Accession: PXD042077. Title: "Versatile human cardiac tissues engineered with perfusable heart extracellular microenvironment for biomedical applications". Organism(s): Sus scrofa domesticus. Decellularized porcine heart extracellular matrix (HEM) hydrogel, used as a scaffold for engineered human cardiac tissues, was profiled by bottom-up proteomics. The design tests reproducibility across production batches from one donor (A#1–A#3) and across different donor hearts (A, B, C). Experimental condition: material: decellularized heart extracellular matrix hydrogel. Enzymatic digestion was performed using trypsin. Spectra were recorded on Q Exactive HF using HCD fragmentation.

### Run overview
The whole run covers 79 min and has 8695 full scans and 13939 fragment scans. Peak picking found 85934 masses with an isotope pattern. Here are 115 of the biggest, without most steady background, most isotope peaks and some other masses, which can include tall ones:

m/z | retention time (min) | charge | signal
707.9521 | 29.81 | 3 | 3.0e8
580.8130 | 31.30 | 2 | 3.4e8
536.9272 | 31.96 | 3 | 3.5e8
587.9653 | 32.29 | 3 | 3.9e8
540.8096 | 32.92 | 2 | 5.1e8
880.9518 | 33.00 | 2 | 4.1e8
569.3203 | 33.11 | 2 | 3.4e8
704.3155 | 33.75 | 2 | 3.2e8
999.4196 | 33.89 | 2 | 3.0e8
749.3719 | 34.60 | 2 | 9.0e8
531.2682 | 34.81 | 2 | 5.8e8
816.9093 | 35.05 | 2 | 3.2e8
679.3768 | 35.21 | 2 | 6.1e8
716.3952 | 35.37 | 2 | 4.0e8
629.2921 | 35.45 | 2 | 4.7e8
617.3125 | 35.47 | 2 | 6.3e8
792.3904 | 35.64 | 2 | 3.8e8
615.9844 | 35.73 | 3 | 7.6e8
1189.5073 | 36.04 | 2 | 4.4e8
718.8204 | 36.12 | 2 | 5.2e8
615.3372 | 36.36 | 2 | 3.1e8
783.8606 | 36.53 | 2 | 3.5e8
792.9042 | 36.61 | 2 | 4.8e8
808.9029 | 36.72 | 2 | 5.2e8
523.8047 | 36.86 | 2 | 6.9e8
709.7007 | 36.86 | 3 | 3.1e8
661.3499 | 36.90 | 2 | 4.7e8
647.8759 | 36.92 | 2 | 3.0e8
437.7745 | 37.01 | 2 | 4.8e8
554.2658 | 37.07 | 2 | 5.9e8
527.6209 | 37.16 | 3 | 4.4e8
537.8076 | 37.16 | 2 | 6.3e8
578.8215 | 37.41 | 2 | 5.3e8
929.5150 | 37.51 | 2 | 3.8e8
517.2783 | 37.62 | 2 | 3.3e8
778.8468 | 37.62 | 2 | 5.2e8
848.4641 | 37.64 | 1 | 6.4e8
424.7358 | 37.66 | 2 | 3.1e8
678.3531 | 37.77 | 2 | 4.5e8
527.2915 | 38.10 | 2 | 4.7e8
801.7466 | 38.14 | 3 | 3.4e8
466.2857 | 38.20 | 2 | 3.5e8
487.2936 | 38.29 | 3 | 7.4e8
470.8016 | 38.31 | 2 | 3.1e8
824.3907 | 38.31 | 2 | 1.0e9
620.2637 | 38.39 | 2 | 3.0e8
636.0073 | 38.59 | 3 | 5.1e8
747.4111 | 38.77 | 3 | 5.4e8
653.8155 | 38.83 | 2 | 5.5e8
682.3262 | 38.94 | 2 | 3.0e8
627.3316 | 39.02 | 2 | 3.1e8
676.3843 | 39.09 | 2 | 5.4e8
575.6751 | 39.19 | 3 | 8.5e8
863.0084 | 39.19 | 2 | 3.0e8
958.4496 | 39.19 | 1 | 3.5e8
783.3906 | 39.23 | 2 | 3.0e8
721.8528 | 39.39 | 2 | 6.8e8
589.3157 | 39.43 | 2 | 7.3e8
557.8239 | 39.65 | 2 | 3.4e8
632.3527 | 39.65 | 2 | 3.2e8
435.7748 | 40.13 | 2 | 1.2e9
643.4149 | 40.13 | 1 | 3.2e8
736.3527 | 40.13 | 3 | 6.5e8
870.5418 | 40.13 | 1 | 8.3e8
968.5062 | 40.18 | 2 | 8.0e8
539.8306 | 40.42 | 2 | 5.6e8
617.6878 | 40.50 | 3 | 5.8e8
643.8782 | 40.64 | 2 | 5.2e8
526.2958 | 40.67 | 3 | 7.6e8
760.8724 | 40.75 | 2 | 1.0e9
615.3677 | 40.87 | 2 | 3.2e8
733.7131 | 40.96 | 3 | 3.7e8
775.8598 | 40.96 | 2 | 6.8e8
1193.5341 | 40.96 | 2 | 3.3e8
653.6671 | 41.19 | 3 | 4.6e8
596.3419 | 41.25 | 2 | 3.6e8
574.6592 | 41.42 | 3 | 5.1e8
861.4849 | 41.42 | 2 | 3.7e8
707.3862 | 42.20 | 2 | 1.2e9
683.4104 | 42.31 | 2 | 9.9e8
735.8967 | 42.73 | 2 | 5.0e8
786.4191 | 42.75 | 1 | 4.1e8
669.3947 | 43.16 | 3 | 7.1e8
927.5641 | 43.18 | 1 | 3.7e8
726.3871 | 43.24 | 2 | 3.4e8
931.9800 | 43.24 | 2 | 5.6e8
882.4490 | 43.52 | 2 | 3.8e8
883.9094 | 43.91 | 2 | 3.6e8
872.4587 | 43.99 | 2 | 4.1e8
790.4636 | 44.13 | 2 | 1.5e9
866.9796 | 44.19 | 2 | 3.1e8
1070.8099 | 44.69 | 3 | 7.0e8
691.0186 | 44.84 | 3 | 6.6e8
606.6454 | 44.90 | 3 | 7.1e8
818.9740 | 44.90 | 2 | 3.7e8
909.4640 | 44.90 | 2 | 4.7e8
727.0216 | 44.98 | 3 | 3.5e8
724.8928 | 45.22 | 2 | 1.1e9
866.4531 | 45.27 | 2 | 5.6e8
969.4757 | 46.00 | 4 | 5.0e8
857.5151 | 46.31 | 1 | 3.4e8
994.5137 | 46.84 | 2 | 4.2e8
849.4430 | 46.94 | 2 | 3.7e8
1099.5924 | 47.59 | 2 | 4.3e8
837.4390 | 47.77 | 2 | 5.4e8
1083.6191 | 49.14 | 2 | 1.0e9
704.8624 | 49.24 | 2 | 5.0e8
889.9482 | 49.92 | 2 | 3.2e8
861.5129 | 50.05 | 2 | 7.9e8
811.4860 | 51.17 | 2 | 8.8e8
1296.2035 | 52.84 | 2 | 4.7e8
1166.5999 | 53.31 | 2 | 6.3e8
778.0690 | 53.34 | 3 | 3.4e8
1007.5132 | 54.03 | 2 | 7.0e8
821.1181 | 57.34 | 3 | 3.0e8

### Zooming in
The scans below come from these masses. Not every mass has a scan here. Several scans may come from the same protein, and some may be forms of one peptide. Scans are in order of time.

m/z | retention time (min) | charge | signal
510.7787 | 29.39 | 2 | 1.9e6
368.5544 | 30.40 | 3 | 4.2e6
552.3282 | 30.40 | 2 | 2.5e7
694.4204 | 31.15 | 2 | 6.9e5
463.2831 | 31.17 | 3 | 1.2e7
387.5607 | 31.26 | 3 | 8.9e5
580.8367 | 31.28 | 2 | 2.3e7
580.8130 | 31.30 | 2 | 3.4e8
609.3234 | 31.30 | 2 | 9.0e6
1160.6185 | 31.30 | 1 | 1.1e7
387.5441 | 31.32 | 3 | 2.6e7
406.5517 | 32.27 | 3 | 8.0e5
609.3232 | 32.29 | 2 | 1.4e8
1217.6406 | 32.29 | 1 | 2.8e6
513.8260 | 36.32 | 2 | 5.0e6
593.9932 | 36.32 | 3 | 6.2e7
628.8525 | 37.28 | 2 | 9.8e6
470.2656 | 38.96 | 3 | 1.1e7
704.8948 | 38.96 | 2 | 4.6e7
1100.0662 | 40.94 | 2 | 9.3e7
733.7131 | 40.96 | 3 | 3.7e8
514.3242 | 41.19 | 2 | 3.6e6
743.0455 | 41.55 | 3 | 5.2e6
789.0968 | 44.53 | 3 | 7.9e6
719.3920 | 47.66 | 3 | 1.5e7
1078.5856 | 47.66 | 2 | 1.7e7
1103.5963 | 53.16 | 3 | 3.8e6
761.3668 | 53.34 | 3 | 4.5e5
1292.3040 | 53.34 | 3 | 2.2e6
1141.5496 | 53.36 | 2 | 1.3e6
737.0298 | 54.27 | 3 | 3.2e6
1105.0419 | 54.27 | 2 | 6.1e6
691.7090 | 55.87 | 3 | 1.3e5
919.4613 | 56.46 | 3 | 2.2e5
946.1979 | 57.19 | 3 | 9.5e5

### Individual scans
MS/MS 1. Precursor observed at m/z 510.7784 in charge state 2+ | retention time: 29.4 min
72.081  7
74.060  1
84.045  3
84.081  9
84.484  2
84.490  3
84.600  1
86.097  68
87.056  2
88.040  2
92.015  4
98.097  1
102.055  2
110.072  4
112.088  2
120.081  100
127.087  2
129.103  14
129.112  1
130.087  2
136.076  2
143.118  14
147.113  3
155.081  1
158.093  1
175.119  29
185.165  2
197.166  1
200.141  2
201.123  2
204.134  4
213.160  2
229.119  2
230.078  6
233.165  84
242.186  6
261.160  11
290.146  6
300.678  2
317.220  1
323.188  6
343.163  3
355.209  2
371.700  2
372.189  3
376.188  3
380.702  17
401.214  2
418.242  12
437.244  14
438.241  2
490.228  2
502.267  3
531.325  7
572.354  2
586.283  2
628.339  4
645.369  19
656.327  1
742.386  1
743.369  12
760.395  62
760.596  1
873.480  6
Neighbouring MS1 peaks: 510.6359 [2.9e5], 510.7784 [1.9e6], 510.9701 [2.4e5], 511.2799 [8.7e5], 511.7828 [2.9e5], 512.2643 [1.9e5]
Peaks accounted for:
ion	m/z
imm(K-NH3)	84.081
imm(L/I)	86.097
imm(N)	87.056
imm(D)	88.040
imm(R-NH3)	112.088
imm(F)	120.081
imm(R)	129.112
y1-NH3	158.093
y1	175.119
int(ID-CO)	201.123
int(ID)	229.119
int(DN)	230.078
a2	233.165
int(LK)	242.186
b2	261.160
y2	290.146
y5++	323.188
int(IDN)	343.163
y6-H2O++	371.700
y6-NH3++	372.189
b3	376.188
y6++	380.702
y3-NH3	401.214
y3	418.242
y7++	437.244
b4	490.228
parent-NH3++	502.267
y4	531.325
b5-NH3	586.283
y5-NH3	628.339
y5	645.369
y6-H2O	742.386
y6-NH3	743.369
y6	760.395
y7	873.480
Peptide: FIDNLKDR
Confidence: 0.99
Not ruled out: none found
Source protein: Collagen alpha-1(VI) chain (A0A480QX91)

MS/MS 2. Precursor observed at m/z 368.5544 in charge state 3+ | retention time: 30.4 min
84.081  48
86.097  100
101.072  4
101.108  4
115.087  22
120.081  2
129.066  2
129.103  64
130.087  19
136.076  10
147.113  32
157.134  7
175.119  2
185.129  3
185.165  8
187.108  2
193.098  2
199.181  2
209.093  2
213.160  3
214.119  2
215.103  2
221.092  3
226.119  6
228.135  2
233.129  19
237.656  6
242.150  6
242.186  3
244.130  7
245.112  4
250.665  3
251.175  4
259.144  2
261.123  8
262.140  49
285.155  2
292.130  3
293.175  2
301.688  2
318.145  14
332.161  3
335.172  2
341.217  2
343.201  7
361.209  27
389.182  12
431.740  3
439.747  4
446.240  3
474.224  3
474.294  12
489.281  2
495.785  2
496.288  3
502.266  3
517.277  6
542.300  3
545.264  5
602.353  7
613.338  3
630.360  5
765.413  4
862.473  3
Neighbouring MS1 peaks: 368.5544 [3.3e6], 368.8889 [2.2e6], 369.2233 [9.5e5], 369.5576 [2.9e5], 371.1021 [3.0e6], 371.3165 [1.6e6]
Peaks accounted for:
ion	m/z
imm(K-NH3)	84.081
imm(L/I)	86.097
int(GA-CO)	101.072
imm(K)	101.108
int(GA)	129.066
y1-H2O	129.103
y1-NH3	130.087
imm(Y)	136.076
y1	147.113
int(AL-CO)	157.134
int(AL)	185.129
int(LV-CO)	185.165
int(VD-CO)	187.108
int(YG-CO)	193.098
int(LV)	213.160
int(VD)	215.103
int(YG)	221.092
int(PY-CO)	233.129
int(GAL)	242.150
b2	242.186
y2-H2O	244.130
y2-NH3	245.112
int(PY)	261.123
y2	262.140
int(YGA)	292.130
int(PYG)	318.145
int(GALV)	341.217
y3-H2O	343.201
y3	361.209
int(PYGA)	389.182
y8++	431.740
int(KPYG)	446.240
y4	474.294
y9++	495.785
int(PYGAL)	502.266
b5-NH3	542.300
y6	602.353
b6-NH3	613.338
b6	630.360
y7	765.413
y8	862.473
Peptide: LKPYGALVDK
Confidence: 0.99
Not ruled out: none found
Source protein: Collagen alpha-1(VI) chain (A0A480QX91)

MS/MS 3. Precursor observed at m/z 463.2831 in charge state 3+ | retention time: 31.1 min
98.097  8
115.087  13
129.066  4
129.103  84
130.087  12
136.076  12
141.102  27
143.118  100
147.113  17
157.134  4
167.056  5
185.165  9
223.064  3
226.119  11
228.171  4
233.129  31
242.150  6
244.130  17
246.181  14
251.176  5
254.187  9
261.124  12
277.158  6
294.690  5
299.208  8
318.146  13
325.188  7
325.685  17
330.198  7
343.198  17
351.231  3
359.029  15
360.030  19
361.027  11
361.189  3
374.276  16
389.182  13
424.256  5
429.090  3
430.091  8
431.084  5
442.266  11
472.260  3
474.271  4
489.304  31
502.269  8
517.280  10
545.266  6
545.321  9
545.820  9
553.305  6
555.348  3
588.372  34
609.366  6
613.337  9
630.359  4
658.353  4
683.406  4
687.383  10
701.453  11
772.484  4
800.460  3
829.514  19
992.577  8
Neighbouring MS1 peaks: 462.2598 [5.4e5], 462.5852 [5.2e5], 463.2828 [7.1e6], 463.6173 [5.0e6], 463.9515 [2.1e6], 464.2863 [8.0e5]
Peaks accounted for:
ion	m/z
int(GA)	129.066
y1-H2O	129.103
y1-NH3	130.087
imm(Y)	136.076
b2-H2O++	141.102
a1	143.118
y1	147.113
y2-H2O	228.171
int(PY-CO)	233.129
int(GAL)	242.150
int(DK)	244.130
y2	246.181
int(PY)	261.124
y5++	294.690
b2	299.208
int(PYG)	318.146
int(VDK)	343.198
y6++	351.231
y3	374.276
int(PYGA)	389.182
int(VDKV)	442.266
y4	489.304
int(PYGAL)	502.269
y10++	545.321
y10++ isotope	545.820
y5	588.372
y11++	609.366
b6	687.383
y6	701.453
b7	800.460
y8	829.514
y9	992.577
Peptide: (cam)-LKPYGALVDKVK
Confidence: 0.90
Not ruled out: none found
Source protein: Collagen alpha-1(VI) chain (A0A480QX91)

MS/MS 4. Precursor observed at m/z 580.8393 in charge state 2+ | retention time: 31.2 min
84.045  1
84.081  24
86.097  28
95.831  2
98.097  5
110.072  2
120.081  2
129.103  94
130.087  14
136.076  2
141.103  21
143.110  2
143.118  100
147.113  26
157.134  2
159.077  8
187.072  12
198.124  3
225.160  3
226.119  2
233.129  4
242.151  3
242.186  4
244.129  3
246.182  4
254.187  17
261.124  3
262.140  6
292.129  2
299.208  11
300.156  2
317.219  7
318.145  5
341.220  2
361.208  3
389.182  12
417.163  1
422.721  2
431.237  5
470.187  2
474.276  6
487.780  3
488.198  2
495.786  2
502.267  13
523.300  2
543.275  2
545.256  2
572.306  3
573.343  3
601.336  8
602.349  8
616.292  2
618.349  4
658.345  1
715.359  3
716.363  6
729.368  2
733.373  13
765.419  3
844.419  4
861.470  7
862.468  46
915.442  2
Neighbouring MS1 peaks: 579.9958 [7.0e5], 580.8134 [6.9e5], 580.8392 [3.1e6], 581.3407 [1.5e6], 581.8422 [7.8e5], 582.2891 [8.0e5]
Against scan 2, this peptide measures about 57.02 Da heavier. Recurring here: that scan's y1, y2, y3, y6, y7, y8 and y9++. Moved by the same mass: that scan's b2 to 299.208.
Peaks accounted for:
ion	m/z
imm(K-NH3)	84.081
imm(L/I)	86.097
y1-H2O	129.103
y1-NH3	130.087
imm(Y)	136.076
a1	143.118
y1	147.113
int(PY-CO)	233.129
int(GAL)	242.151
y2-H2O	244.129
int(PY)	261.124
y2	262.140
int(YGA)	292.129
b2	299.208
int(PYG)	318.145
int(GALV)	341.220
y3	361.208
int(PYGA)	389.182
y9++	495.786
int(PYGAL)	502.267
int(PYGALV)	601.336
y6	602.349
y7	765.419
y8	862.468
Peptide: (cam)-LKPYGALVDK
Confidence: 0.90
Not ruled out: none found
Source protein: Collagen alpha-1(VI) chain (A0A480QX91)

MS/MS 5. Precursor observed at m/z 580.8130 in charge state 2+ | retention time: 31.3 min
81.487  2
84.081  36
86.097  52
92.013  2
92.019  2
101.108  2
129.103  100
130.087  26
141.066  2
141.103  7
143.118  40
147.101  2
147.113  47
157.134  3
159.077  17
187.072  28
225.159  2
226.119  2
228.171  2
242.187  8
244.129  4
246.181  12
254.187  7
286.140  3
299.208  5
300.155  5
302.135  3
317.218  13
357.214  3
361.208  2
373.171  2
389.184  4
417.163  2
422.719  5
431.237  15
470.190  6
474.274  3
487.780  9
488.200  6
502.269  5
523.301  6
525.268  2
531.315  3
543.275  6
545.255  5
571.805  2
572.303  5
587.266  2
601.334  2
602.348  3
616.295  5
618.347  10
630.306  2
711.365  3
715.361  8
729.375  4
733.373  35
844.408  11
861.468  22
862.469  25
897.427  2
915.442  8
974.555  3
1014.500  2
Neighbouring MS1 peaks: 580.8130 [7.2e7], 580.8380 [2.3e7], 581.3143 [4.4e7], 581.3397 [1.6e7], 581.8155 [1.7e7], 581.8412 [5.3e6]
Peaks accounted for:
ion	m/z
imm(K-NH3)	84.081
imm(L/I)	86.097
imm(K)	101.108
y1-H2O	129.103
y1-NH3	130.087
y1	147.113
a2	159.077
b2	187.072
y2-H2O	228.171
int(LK)	242.187
int(KD)	244.129
y2	246.181
int(VDA)	286.140
y3-H2O	299.208
b3	300.155
int(DSV)	302.135
y3	317.218
int(LKD)	357.214
int(SVDA)	373.171
int(DSVD)	417.163
y8-NH3++	422.719
y8++	431.237
y9++	487.780
y10++	523.301
b5-H2O	525.268
y5	531.315
b5	543.275
parent-H2O++	571.805
parent-NH3++	572.303
y6	618.347
b6	630.306
b7-H2O	711.365
y7-H2O	715.361
b7	729.375
y7	733.373
b8	844.408
y8	861.468
b9-H2O	897.427
b9	915.442
y9	974.555
b10	1014.500
Peptide: DALKDSVDAVK
Confidence: 0.99
Not ruled out: none found
Source protein: Collagen alpha-1(VI) chain (A0A480QX91)

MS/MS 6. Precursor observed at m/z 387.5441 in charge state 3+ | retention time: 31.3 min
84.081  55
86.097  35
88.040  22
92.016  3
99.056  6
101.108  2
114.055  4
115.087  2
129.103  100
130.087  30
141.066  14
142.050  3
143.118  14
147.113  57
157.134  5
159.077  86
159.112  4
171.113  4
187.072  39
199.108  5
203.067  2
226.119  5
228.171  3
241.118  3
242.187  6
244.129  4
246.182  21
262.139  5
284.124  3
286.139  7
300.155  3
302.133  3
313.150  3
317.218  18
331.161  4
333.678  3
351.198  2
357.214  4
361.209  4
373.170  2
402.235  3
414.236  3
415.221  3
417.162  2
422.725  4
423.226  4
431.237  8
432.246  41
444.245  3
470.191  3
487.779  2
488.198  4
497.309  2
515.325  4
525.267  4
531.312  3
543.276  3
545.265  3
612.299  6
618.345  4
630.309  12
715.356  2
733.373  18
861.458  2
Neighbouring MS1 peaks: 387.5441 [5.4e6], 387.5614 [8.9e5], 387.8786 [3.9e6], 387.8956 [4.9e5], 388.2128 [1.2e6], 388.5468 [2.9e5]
The same neutral mass as scan 5, in a different charge state and at about the same time. Recurring here: scan 5's y1, y2, y3, y5, y6, y7, y8++ and y9++.
Peaks accounted for:
ion	m/z
imm(K-NH3)	84.081
imm(L/I)	86.097
a1	88.040
imm(K)	101.108
y1-H2O	129.103
y1-NH3	130.087
int(AV-CO)	143.118
y1	147.113
a2	159.077
y3++	159.112
int(AV)	171.113
b2	187.072
int(DS)	203.067
y2-H2O	228.171
int(LK)	242.187
int(KD)	244.129
y2	246.182
int(DSV-H2O)	284.124
int(VDA)	286.139
b3	300.155
int(DSV)	302.133
int(KDS-H2O)	313.150
y3	317.218
int(KDS)	331.161
int(LKD)	357.214
int(SVDA)	373.170
y4-H2O	414.236
y4-NH3	415.221
int(DSVD)	417.162
y8-NH3++	422.725
y8++	431.237
y4	432.246
int(LKDS)	444.245
y9++	487.779
b5-H2O	525.267
y5	531.312
b5	543.276
b6-H2O	612.299
y6	618.345
b6	630.309
y7-H2O	715.356
y7	733.373
Peptide: DALKDSVDAVK
Confidence: 0.99
Not ruled out: none found
Source protein: Collagen alpha-1(VI) chain (A0A480QX91)

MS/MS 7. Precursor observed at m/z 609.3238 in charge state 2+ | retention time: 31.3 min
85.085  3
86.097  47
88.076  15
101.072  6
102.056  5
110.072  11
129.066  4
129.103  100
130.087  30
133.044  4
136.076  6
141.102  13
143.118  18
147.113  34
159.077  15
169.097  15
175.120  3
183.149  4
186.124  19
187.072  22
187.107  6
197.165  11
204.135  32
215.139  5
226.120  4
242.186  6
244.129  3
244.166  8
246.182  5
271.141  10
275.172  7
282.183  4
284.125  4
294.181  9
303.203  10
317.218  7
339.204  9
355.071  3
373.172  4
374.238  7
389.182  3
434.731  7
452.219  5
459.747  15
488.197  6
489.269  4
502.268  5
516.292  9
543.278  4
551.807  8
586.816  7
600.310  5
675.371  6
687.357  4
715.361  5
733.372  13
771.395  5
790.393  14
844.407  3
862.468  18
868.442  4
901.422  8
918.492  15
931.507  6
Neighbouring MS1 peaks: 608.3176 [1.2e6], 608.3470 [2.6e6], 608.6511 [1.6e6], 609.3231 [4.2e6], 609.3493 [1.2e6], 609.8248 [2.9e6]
Relative to scan 5, the neutral mass is about 57.02 Da heavier. Shared peaks include that scan's b2, b5, y1, y2 and y3. Moved by the same mass, divided by the ion's charge: that scan's b8 to 901.422, y6 to 675.371, y7 to 790.393, y8 to 918.492, y8++ to 459.747.
Peaks accounted for:
ion	m/z
imm(L/I)	86.097
y1-H2O	129.103
y1-NH3	130.087
y1	147.113
a2	159.077
b2	187.072
y2	246.182
y3	317.218
y8++	459.747
y4	489.269
y9++	516.292
b5	543.278
y10++	551.807
parent-H2O++	600.310
y6	675.371
y7	790.393
b8	901.422
y8	918.492
Peptide: DALKDSVD(cam)AVK
Confidence: 0.65
Not ruled out: DALKDSVDAVK(cam), probability 0.05
Source protein: Collagen alpha-1(VI) chain (A0A480QX91), if the peptide is right

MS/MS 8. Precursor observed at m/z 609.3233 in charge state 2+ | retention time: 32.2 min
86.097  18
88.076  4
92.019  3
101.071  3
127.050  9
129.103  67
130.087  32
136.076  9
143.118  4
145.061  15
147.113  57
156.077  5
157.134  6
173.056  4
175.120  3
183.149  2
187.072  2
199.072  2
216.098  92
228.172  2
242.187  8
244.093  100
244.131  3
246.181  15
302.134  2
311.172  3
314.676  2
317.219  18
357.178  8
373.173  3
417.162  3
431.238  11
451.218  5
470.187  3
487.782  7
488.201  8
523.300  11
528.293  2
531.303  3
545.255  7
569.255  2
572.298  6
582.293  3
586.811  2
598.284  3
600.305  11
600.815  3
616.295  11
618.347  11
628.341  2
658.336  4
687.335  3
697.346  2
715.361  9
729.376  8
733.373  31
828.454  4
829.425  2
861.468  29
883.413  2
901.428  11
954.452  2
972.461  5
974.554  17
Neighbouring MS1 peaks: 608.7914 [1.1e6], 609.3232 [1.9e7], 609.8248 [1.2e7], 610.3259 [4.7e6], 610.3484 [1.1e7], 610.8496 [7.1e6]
Against scan 5, this peptide measures about 57.02 Da heavier. The peaks in common include scan 5's y3, y6, y7, y8, y8++, y9, y9++ and y10++. Moved by the same mass: that scan's b2 to 244.093, b3 to 357.178, b5 to 600.305, b6 to 687.335, b8 to 901.428.
Peaks accounted for:
ion	m/z
imm(L/I)	86.097
y1-H2O	129.103
y1-NH3	130.087
a1	145.061
y1	147.113
b1	173.056
int(DA)	187.072
a2	216.098
y2-H2O	228.172
int(LK)	242.187
b2	244.093
int(KD)	244.131
y2	246.181
int(DSV)	302.134
y3	317.219
b3	357.178
int(SVDA)	373.173
int(DSVD)	417.162
y8++	431.238
b8++	451.218
y9++	487.782
y10++	523.300
b5-H2O	582.293
b5	600.305
parent-NH3++	600.815
y6	618.347
b6	687.335
y7-H2O	715.361
y7	733.373
y8	861.468
b8-H2O	883.413
b8	901.428
b9-H2O	954.452
b9	972.461
y9	974.554
Peptide: (cam)-DALKDSVDAVK
Confidence: 0.90
Not ruled out: none found
Source protein: Collagen alpha-1(VI) chain (A0A480QX91)

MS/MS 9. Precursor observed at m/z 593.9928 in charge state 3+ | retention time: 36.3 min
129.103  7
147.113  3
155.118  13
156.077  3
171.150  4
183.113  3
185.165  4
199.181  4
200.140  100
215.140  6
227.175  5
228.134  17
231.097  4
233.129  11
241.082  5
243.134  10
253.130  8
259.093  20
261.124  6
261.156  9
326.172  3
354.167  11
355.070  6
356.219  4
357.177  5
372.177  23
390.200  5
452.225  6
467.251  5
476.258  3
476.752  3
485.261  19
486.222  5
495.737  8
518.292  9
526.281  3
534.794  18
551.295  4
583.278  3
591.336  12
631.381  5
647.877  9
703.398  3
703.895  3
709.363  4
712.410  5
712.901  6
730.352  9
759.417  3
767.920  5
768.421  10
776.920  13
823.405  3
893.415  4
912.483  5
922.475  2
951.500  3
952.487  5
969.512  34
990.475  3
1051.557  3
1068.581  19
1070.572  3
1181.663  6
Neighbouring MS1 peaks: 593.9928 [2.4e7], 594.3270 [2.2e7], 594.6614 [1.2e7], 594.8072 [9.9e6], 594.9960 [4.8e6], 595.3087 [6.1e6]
Peaks accounted for:
ion	m/z
y1-H2O	129.103
y1	147.113
int(LL-CO)	199.181
a2	200.140
int(LE-CO)	215.140
int(LL)	227.175
b2	228.134
int(EE-CO)	231.097
int(EE-H2O)	241.082
int(LE)	243.134
int(EE)	259.093
y2	261.156
int(LEE-H2O)	354.167
int(ELL)	356.219
b3	357.177
int(LEE)	372.177
y3	390.200
y9-H2O++	476.258
y9-NH3++	476.752
y9++	485.261
b4	486.222
y4	518.292
y10-NH3++	526.281
y10++	534.794
y11++	591.336
y5	631.381
y12++	647.877
y13-H2O++	703.398
y13-H2O++ isotope	703.895
y14-H2O++	767.920
y14-H2O++ isotope	768.421
y14++	776.920
y8	912.483
y9-H2O	951.500
y9-NH3	952.487
y9	969.512
y10-NH3	1051.557
y10	1068.581
y11	1181.663
Peptide: (cam)-GLEELLVGGSHLKENK
Confidence: 0.70
Not ruled out: none found
Source protein: Collagen alpha-1(VI) chain (A0A480QX91), if the peptide is right

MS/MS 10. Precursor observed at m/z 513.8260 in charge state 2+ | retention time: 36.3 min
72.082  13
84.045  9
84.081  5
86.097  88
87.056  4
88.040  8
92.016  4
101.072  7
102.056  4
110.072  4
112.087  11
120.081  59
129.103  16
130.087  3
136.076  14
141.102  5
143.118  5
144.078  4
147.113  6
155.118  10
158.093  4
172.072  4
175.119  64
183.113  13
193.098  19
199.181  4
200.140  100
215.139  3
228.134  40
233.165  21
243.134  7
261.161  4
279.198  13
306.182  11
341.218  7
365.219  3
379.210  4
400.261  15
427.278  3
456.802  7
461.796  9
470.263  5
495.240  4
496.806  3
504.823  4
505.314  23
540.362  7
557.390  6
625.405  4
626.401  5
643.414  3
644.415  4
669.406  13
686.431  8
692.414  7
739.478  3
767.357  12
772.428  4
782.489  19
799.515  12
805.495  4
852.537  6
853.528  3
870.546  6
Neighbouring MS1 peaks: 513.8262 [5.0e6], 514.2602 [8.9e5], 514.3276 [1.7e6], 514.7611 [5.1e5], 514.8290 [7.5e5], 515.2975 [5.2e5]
Peaks accounted for:
ion	m/z
imm(E-H2O)	84.045
imm(L/I)	86.097
imm(N)	87.056
imm(E)	102.056
imm(R-NH3)	112.087
y1-NH3	158.093
y1	175.119
a2	200.140
int(LE-CO)	215.139
b2	228.134
int(LE)	243.134
y4++	279.198
b3	341.218
y6++	400.261
y3-NH3	427.278
b4	470.263
parent-H2O++	504.823
parent-NH3++	505.314
y4-NH3	540.362
y4	557.390
y5-NH3	669.406
y5	686.431
y6-NH3	782.489
y6	799.515
b7	852.537
Peptide: INLEIRIR
Confidence: 0.90
Not ruled out: none found
Source protein: Rhotekin-2 (RTKN2, A0A8D1LWG0)

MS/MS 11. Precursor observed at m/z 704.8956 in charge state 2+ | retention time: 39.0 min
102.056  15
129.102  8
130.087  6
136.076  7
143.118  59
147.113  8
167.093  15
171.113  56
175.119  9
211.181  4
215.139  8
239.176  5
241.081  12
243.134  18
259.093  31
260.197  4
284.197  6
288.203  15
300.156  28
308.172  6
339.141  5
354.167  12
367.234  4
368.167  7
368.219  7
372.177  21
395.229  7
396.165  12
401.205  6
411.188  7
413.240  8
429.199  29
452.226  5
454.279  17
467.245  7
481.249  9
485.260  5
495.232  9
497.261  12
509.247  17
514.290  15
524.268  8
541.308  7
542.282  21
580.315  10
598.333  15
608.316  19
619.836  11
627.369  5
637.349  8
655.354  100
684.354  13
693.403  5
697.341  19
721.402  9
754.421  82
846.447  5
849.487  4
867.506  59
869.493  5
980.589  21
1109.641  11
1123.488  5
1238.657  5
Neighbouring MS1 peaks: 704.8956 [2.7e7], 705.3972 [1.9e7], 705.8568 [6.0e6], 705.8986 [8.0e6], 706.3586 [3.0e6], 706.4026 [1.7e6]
Peaks accounted for:
ion	m/z
imm(E)	102.056
y1-H2O	129.102
y1-NH3	130.087
a2	143.118
y1	147.113
b2	171.113
int(LE-CO)	215.139
int(EE-H2O)	241.081
int(LE)	243.134
int(EE)	259.093
y2	260.197
b3	300.156
int(H(cam)L)	308.172
int(GSH(cam))	339.141
int(LEE-H2O)	354.167
int(LEE)	372.177
int(GGSH(cam))	396.165
a4	401.205
b4-H2O	411.188
b4	429.199
int(GSH(cam)L)	452.226
y3	454.279
int(LEEL)	485.260
a5	514.290
b5-H2O	524.268
y4	541.308
b5	542.282
y5-H2O	580.315
y5	598.333
y11++	619.836
b6-H2O	637.349
b7	754.421
y8-H2O	849.487
y8	867.506
y9	980.589
y10	1109.641
y11	1238.657
Peptide: GLEELLVGGSH(cam)LK
Confidence: 0.90
Not ruled out: none found
Source protein: Collagen alpha-1(VI) chain (A0A480QX91)

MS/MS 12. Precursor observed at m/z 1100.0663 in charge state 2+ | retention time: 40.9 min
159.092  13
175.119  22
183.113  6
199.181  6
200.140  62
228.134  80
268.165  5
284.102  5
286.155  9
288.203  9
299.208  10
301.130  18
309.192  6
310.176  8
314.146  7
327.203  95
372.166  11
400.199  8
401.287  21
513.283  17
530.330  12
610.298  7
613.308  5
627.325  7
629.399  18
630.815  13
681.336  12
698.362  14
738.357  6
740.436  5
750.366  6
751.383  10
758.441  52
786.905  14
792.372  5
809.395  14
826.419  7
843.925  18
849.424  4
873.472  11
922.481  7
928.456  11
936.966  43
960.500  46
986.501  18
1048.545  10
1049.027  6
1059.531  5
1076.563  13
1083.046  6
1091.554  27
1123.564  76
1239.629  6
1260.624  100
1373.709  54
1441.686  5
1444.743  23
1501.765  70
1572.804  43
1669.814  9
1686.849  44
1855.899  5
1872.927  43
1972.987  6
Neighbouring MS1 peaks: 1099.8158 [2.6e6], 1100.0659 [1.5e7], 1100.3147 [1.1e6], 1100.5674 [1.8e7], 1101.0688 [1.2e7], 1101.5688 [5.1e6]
Peaks accounted for:
ion	m/z
imm(W)	159.092
y1	175.119
a2	200.140
b2	228.134
int(VW)	286.155
y2	288.203
a3	299.208
int(WN)	301.130
b3-H2O	309.192
b3-NH3	310.176
int(NAGA)	314.146
b3	327.203
int(WNA)	372.166
int(VWN)	400.199
y3	401.287
b4	513.283
y4	530.330
b5-NH3	610.298
b5	627.325
y5	629.399
y10++	630.815
b6-NH3	681.336
b6	698.362
b7-NH3	738.357
y6-H2O	740.436
y13++	751.383
y6	758.441
y14++	786.905
b8-NH3	809.395
b8	826.419
y15++	843.925
y7	873.472
b9-NH3	922.481
y16-NH3++	928.456
y16++	936.966
y8	960.500
y17++	986.501
b10-NH3	1059.531
b10	1076.563
parent-NH3++	1091.554
y9	1123.564
b11	1239.629
y10	1260.624
y11	1373.709
b13	1441.686
y12	1444.743
y13	1501.765
y14	1572.804
y15	1686.849
y16-NH3	1855.899
y16	1872.927
Peptide: NLVWNAGALHYSDEVEIIR
Confidence: 0.99
Not ruled out: none found
Source protein: Collagen alpha-1(VI) chain (A0A480QX91)

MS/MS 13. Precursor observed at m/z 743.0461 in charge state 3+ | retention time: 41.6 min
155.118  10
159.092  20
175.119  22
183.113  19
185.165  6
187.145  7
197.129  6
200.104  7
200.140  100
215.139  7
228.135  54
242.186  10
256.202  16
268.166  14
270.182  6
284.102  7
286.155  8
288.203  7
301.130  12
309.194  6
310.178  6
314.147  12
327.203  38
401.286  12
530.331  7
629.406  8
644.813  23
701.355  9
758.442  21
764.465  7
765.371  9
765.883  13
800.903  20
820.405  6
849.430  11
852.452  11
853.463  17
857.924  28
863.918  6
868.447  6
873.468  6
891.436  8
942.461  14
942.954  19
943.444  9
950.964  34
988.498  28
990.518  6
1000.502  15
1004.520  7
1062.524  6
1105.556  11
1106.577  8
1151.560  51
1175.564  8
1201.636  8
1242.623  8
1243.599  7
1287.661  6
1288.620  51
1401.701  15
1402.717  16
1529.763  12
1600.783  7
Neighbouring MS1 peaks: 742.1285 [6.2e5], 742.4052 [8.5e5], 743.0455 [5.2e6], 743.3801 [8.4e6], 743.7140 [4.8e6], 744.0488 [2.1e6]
Against scan 12, this peptide measures about 28.00 Da heavier. Recurring here: that scan's b2, b3, y1, y2, y3, y4, y6 and y7. Shifted by that mass, divided by the ion's charge: scan 12's y8 to 988.498, y9 to 1151.560, y10 to 1288.620, y10++ to 644.813, y11 to 1401.701.
Peaks accounted for:
ion	m/z
imm(W)	159.092
y1	175.119
int(AGA)	200.104
a2	200.140
b2	228.135
int(VW)	286.155
y2	288.203
int(WN)	301.130
b3-H2O	309.194
b3-NH3	310.178
int(NAGA)	314.147
b3	327.203
y3	401.286
y4	530.331
y10++	644.813
y11++	701.355
y6	758.442
y14++	800.903
y15++	857.924
y7	873.468
y16++	950.964
y8	988.498
y17++	1000.502
y9	1151.560
y10	1288.620
y11	1401.701
y13	1529.763
Peptide: NLVWNAGALHYS(fo)DEVEIIR
Confidence: 0.90
Not ruled out: none found
Source protein: Collagen alpha-1(VI) chain (A0A480QX91)

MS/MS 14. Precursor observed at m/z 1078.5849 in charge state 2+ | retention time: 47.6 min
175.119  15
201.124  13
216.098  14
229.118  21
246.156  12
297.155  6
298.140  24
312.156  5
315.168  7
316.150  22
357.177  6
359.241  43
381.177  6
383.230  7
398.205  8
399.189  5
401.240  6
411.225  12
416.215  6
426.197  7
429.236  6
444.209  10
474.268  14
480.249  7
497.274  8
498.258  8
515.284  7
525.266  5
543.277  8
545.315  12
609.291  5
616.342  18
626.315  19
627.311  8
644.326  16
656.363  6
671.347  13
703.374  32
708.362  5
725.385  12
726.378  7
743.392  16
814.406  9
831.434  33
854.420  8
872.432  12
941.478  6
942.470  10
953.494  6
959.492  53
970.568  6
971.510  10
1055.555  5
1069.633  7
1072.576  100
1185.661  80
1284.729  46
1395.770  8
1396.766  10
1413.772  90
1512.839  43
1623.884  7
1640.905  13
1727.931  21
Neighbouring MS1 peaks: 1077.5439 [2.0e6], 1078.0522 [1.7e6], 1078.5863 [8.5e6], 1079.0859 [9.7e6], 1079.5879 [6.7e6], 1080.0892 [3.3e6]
Peaks accounted for:
ion	m/z
y1	175.119
a2	201.124
int(SQ)	216.098
b2	229.118
y2	246.156
int(SQV-H2O)	297.155
b3-H2O	298.140
int(SQV)	315.168
b3	316.150
int(QVE)	357.177
y3	359.241
a4	401.240
b4-H2O	411.225
int(SLSQ)	416.215
b4	429.236
int(SQVE)	444.209
y4	474.268
b5-H2O	498.258
y6	616.342
b6-H2O	626.315
b6	644.326
y7	703.374
b7-H2O	725.385
b7	743.392
y8-NH3	814.406
y8	831.434
b8-H2O	854.420
b8	872.432
y9-H2O	941.478
y9-NH3	942.470
b9-H2O	953.494
y9	959.492
b9	971.510
y10-NH3	1055.555
y10	1072.576
y11	1185.661
y12	1284.729
y13-H2O	1395.770
y13-H2O isotope	1396.766
y13	1413.772
y14	1512.839
y15-NH3	1623.884
y15	1640.905
y16	1727.931
Peptide: VESLSQVEVILQQSAADIAR
Confidence: 0.99
Not ruled out: none found
Source protein: Laminin subunit beta-1 (A0A8D1QYF3)

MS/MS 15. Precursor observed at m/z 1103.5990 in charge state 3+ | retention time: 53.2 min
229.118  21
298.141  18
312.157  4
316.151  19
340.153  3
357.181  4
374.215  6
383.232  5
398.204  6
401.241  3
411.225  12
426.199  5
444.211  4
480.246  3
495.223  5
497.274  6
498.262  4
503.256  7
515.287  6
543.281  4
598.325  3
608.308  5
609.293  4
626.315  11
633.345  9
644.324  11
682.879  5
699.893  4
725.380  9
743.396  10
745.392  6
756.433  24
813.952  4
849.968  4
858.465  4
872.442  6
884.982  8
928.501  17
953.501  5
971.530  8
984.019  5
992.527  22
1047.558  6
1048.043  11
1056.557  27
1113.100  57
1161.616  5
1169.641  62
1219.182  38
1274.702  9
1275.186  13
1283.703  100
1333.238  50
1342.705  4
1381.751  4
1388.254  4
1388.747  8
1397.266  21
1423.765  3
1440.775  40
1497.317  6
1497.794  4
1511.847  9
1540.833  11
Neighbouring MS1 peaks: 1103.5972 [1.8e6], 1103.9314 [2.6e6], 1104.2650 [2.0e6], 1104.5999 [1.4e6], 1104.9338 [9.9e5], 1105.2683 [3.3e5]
Compared with scan 14, this peptide measures about 1152.62 Da heavier. The peaks in common include scan 14's b2, b3, b6, b7 and b8. Moved by the same mass: that scan's y3 to 1511.847 (y13 here).
Peaks accounted for:
ion	m/z
b2	229.118
b3-H2O	298.141
b3	316.151
y3	374.215
b4-H2O	411.225
int(SQVE)	444.211
b5-H2O	498.262
y4	503.256
b6-H2O	626.315
b6	644.324
y12++	699.893
b7-H2O	725.380
b7	743.396
y6	745.392
y13++	756.433
y14++	813.952
y7	858.465
b8	872.442
y16++	884.982
y17++	928.501
b9-H2O	953.501
y18-NH3++	984.019
y18++	992.527
y19-H2O++	1047.558
y19-NH3++	1048.043
y19++	1056.557
y20++	1113.100
y21++	1169.641
y22++	1219.182
y23-H2O++	1274.702
y23-NH3++	1275.186
y23++	1283.703
y24++	1333.238
y12-NH3	1381.751
y25-H2O++	1388.254
y25-NH3++	1388.747
y25++	1397.266
y26++	1440.775
y27++	1497.317
y13	1511.847
b14	1540.833
Peptide: VESLSQVEVILQQSAADIARAELLLEEAQR
Confidence: 0.99
Not ruled out: none found
Source protein: Laminin subunit beta-1 (A0A8D1QYF3)

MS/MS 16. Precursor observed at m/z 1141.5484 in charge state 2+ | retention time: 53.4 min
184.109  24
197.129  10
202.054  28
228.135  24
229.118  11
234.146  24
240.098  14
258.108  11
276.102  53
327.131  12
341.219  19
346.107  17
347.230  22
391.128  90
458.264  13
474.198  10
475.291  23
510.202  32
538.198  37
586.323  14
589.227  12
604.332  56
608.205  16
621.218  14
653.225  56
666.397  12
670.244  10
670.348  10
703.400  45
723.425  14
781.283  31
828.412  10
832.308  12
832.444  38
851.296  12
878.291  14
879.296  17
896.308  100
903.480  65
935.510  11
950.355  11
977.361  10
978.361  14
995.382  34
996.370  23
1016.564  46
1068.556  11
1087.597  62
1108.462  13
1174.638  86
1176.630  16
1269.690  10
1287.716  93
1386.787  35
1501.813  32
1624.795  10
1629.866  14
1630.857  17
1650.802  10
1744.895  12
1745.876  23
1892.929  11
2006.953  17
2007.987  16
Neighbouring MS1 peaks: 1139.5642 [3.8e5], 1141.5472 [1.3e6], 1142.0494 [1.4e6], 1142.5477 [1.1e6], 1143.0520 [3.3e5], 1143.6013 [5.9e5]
Peaks accounted for:
ion	m/z
int(EV)	229.118
y2	234.146
int(EQ-H2O)	240.098
int(EQ)	258.108
b2	276.102
b3-CH4SO	327.131
y3	347.230
b3	391.128
y4-NH3	458.264
b4-CH4SO	474.198
y4	475.291
a4	510.202
b4	538.198
y5-H2O	586.323
b5-CH4SO	589.227
y5	604.332
b5	653.225
y6	703.400
b6	781.283
b7-CH4SO	832.308
y7	832.444
b7-H2O	878.291
b7-NH3	879.296
b7	896.308
y8	903.480
b8-H2O	977.361
b8-NH3	978.361
b8	995.382
y9	1016.564
y10	1087.597
b9	1108.462
y11	1174.638
y12-H2O	1269.690
y12	1287.716
y13	1386.787
y14	1501.813
y15	1629.866
y15 isotope	1630.857
y16	1744.895
Peptide: (cam)-AM(ox)DFDQDVLSALAEVEQLSK
Confidence: 0.85
Not ruled out: none found
Source protein: Laminin subunit beta-1 (A0A8D1QYF3)

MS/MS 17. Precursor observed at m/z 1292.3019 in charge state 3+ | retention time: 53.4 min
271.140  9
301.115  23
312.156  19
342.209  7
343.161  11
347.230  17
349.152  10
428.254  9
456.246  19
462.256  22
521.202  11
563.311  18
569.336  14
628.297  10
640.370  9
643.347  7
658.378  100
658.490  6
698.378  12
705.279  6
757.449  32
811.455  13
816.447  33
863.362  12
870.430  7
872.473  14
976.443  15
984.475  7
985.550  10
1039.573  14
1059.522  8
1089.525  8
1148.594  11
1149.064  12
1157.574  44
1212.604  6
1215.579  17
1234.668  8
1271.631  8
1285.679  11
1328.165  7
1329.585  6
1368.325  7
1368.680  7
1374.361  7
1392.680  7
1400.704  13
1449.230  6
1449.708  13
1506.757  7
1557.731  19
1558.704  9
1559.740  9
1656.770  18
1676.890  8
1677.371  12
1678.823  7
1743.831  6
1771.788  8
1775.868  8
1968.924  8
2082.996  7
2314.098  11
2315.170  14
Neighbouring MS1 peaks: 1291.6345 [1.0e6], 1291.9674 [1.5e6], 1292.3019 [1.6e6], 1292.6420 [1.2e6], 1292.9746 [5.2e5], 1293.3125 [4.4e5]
Peaks accounted for: no assignments
Peptide: unassigned

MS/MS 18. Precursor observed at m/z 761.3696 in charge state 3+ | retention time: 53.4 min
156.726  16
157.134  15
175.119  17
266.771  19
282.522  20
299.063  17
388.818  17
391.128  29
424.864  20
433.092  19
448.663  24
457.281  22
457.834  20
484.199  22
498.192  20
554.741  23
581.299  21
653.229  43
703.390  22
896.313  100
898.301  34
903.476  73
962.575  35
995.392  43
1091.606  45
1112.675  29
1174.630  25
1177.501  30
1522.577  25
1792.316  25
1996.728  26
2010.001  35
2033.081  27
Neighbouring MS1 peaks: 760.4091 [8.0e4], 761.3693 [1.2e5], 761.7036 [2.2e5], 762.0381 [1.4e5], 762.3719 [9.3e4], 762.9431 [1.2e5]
Peaks accounted for:
ion	m/z
b3	391.128
y4-H2O	457.281
b5	653.229
y6	703.390
b7	896.313
y8	903.476
b8	995.392
y11	1174.630
b10-H2O	1177.501
Peptide: (cam)-AM(ox)DFDQDVLSALAEVEQLSK
Confidence: 0.40
Not ruled out: none found
Source protein: Laminin subunit beta-1 (A0A8D1QYF3), if the peptide is right

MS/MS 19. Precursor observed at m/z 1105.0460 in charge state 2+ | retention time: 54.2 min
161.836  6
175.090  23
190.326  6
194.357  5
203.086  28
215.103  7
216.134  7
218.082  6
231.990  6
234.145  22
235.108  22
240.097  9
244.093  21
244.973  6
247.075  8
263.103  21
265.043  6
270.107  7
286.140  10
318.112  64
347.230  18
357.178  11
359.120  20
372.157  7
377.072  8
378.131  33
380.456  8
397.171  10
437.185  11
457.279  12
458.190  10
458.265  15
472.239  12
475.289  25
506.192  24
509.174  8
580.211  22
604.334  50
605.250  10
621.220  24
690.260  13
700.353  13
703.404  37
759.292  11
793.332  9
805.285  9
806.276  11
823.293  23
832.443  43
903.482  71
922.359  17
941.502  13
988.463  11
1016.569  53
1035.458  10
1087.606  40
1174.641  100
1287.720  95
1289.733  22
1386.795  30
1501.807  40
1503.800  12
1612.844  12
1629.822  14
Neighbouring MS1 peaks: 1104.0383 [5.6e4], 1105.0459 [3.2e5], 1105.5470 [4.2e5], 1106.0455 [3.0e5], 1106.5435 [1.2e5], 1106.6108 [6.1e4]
Against scan 16, the neutral mass is about 73.00 Da lighter. Shared peaks include scan 16's y7, y8, y9, y10, y11, y12, y13 and y14. Moved by the same mass: that scan's b5 to 580.211, b7 to 823.293, b8 to 922.359, b9 to 1035.458.
Peaks accounted for:
ion	m/z
a2	175.090
b2	203.086
int(DV)	215.103
y2-H2O	216.134
y2	234.145
int(DF-CO)	235.108
int(DQ)	244.093
int(MD)	247.075
int(DF)	263.103
b3	318.112
y3	347.230
int(VEQ)	357.178
int(DQD)	359.120
int(DFD)	378.131
y4-H2O	457.279
int(DQDV)	458.190
y4-NH3	458.265
y4	475.289
int(DFDQ)	506.192
int(MDFD)	509.174
b5	580.211
y5	604.334
b6-H2O	690.260
y6	703.404
b7-H2O	805.285
b7-NH3	806.276
b7	823.293
y7	832.443
y8	903.482
b8	922.359
y9	1016.569
b9	1035.458
y10	1087.606
y11	1174.641
y12	1287.720
y13	1386.795
y14	1501.807
y15-NH3	1612.844
Peptide: AMDFDQDVLSALAEVEQLSK
Confidence: 0.99
Not ruled out: none found
Source protein: Laminin subunit beta-1 (A0A8D1QYF3)

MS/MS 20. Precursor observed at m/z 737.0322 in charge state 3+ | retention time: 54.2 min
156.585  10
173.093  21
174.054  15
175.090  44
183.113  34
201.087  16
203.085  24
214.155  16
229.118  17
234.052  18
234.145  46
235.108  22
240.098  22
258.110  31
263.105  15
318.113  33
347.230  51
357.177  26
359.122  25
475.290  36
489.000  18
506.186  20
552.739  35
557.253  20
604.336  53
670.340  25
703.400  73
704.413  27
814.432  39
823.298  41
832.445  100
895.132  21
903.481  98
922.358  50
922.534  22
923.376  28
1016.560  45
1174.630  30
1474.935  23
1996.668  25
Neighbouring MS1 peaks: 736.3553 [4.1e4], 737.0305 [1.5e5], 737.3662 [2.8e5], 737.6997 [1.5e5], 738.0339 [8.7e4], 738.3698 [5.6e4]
Same neutral mass as scan 19, in a different charge state and at about the same time. Recurring here: that scan's y3, y4, y5, y6, y7, y8, y9 and y11.
Peaks accounted for:
ion	m/z
int(AE-CO)	173.093
a2	175.090
int(AE)	201.087
b2	203.085
int(EV)	229.118
y2	234.145
int(DF-CO)	235.108
int(EQ-H2O)	240.098
int(EQ)	258.110
int(DF)	263.105
b3	318.113
y3	347.230
int(VEQ)	357.177
int(DQD)	359.122
y4	475.290
int(DFDQ)	506.186
y5	604.336
y6	703.400
y7-H2O	814.432
b7	823.298
y7	832.445
y8	903.481
b8	922.358
y9	1016.560
y11	1174.630
Peptide: AMDFDQDVLSALAEVEQLSK
Confidence: 0.99
Not ruled out: none found
Source protein: Laminin subunit beta-1 (A0A8D1QYF3)

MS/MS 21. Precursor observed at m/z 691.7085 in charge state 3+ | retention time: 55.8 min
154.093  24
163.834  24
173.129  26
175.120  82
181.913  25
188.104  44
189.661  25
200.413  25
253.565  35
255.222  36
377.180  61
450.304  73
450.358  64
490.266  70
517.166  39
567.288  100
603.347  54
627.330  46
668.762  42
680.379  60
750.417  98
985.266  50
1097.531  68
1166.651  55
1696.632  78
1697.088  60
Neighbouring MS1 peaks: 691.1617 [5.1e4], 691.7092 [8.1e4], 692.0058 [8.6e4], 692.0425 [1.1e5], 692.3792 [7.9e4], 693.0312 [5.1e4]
Peaks accounted for:
ion	m/z
y1	175.120
y3	377.180
y4	490.266
y5	603.347
y6	750.417
b10	1097.531
Peptide: FAEVEHVVDAILFLLSDR
Confidence: 0.90
Not ruled out: none found
Source protein: L-xylulose reductase (A0A8D0T7V9)

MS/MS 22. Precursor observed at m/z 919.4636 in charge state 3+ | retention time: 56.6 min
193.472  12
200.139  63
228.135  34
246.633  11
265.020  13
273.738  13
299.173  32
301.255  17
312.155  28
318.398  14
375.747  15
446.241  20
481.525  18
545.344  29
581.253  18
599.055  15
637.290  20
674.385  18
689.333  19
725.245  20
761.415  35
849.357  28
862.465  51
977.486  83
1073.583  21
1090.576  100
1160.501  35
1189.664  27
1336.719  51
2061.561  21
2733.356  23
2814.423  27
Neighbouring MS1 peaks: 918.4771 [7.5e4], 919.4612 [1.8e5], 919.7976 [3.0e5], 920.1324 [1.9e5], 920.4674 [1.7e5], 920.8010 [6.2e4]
Peaks accounted for:
ion	m/z
a2	200.139
b2	228.135
b3	299.173
int(PVD)	312.155
b4	446.241
y5	545.344
y6	674.385
b6	689.333
y7	761.415
b7	849.357
y8	862.465
y9	977.486
y10	1090.576
b10	1160.501
y12	1336.719
Peptide: (cam)-AVAFQDC(cam)PVDLFFVLDTSESVALR
Confidence: 0.65
Not ruled out: none found
Source protein: Collagen alpha-1(VI) chain (A0A480QX91), if the peptide is right

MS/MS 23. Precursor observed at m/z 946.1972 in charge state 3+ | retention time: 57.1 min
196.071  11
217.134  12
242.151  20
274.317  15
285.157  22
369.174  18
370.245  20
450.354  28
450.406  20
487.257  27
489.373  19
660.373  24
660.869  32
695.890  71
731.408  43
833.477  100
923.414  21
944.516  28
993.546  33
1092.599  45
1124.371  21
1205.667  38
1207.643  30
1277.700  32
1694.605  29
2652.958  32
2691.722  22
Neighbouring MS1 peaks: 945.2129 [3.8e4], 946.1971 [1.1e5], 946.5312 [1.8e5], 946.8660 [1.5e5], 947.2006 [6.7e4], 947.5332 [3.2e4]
Peaks accounted for:
ion	m/z
b3	242.151
int(GPVD)	369.174
int(PFLE)	487.257
y7	833.477
y8-NH3	944.516
b13	1205.667
Peptide: ALGGVGPVDLLVNNAAVALMQPFLEVTK
Confidence: 0.60
Not ruled out: none found
Source protein: L-xylulose reductase (A0A8D0T7V9), if the peptide is right

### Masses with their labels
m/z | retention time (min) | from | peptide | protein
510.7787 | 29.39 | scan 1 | FIDNLKDR | Collagen alpha-1(VI) chain (A0A480QX91)
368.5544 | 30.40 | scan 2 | LKPYGALVDK | Collagen alpha-1(VI) chain (A0A480QX91)
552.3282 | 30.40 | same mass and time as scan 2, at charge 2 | LKPYGALVDK | Collagen alpha-1(VI) chain (A0A480QX91)
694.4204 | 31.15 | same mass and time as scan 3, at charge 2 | (cam)-LKPYGALVDKVK | Collagen alpha-1(VI) chain (A0A480QX91)
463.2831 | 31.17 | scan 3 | (cam)-LKPYGALVDKVK | Collagen alpha-1(VI) chain (A0A480QX91)
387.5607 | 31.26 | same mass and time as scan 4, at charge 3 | (cam)-LKPYGALVDK | Collagen alpha-1(VI) chain (A0A480QX91)
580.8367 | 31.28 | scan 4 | (cam)-LKPYGALVDK | Collagen alpha-1(VI) chain (A0A480QX91)
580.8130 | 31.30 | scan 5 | DALKDSVDAVK | Collagen alpha-1(VI) chain (A0A480QX91)
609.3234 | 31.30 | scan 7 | DALKDSVD(cam)AVK (uncertain) | Collagen alpha-1(VI) chain (A0A480QX91), if the peptide is right
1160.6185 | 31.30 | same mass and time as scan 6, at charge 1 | DALKDSVDAVK | Collagen alpha-1(VI) chain (A0A480QX91)
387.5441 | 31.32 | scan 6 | DALKDSVDAVK | Collagen alpha-1(VI) chain (A0A480QX91)
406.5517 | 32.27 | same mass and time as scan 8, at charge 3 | (cam)-DALKDSVDAVK | Collagen alpha-1(VI) chain (A0A480QX91)
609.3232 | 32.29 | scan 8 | (cam)-DALKDSVDAVK | Collagen alpha-1(VI) chain (A0A480QX91)
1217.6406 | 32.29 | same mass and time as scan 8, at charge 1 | (cam)-DALKDSVDAVK | Collagen alpha-1(VI) chain (A0A480QX91)
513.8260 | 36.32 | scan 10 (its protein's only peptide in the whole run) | INLEIRIR | RTKN2 (rests on one peptide)
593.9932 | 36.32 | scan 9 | (cam)-GLEELLVGGSHLKENK (uncertain) | Collagen alpha-1(VI) chain (A0A480QX91), if the peptide is right
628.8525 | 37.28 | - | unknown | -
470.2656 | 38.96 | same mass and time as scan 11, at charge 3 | GLEELLVGGSH(cam)LK | Collagen alpha-1(VI) chain (A0A480QX91)
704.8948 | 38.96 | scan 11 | GLEELLVGGSH(cam)LK | Collagen alpha-1(VI) chain (A0A480QX91)
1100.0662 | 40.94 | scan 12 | NLVWNAGALHYSDEVEIIR | Collagen alpha-1(VI) chain (A0A480QX91)
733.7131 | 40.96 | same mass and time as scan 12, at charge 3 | NLVWNAGALHYSDEVEIIR | Collagen alpha-1(VI) chain (A0A480QX91)
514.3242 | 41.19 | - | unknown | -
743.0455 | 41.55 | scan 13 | NLVWNAGALHYS(fo)DEVEIIR | Collagen alpha-1(VI) chain (A0A480QX91)
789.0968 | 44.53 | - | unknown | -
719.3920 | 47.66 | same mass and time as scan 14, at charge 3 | VESLSQVEVILQQSAADIAR | Laminin subunit beta-1 (A0A8D1QYF3)
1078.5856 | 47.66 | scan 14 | VESLSQVEVILQQSAADIAR | Laminin subunit beta-1 (A0A8D1QYF3)
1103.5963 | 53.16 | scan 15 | VESLSQVEVILQQSAADIARAELLLEEAQR | Laminin subunit beta-1 (A0A8D1QYF3)
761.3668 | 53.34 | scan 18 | (cam)-AM(ox)DFDQDVLSALAEVEQLSK (only a guess) | Laminin subunit beta-1 (A0A8D1QYF3), if the peptide is right
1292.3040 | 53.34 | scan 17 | unknown | -
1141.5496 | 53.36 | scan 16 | (cam)-AM(ox)DFDQDVLSALAEVEQLSK | Laminin subunit beta-1 (A0A8D1QYF3)
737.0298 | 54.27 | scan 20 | AMDFDQDVLSALAEVEQLSK | Laminin subunit beta-1 (A0A8D1QYF3)
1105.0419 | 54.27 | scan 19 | AMDFDQDVLSALAEVEQLSK | Laminin subunit beta-1 (A0A8D1QYF3)
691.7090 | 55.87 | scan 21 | FAEVEHVVDAILFLLSDR | L-xylulose reductase (A0A8D0T7V9)
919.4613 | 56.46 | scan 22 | (cam)-AVAFQDC(cam)PVDLFFVLDTSESVALR (uncertain) | Collagen alpha-1(VI) chain (A0A480QX91), if the peptide is right
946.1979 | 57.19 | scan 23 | ALGGVGPVDLLVNNAAVALMQPFLEVTK (uncertain) | L-xylulose reductase (A0A8D0T7V9), if the peptide is right

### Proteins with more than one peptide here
- Scans 1, 2, 3, 4, 5, 6, 8, 11, 12 and 13: 6 peptides of Collagen alpha-1(VI) chain (A0A480QX91). These scans cover residues 52-63, 69-76, 83-101, 111-121 and 136-148 of its 1149 residues. Scans 7, 9 and 22 may belong here too.
- Scans 14, 15, 16, 19 and 20: 3 peptides of Laminin subunit beta-1 (A0A8D1QYF3). These scans cover residues 1538-1557 and 1645-1674 of its 1848 residues. Scan 18 may belong here too.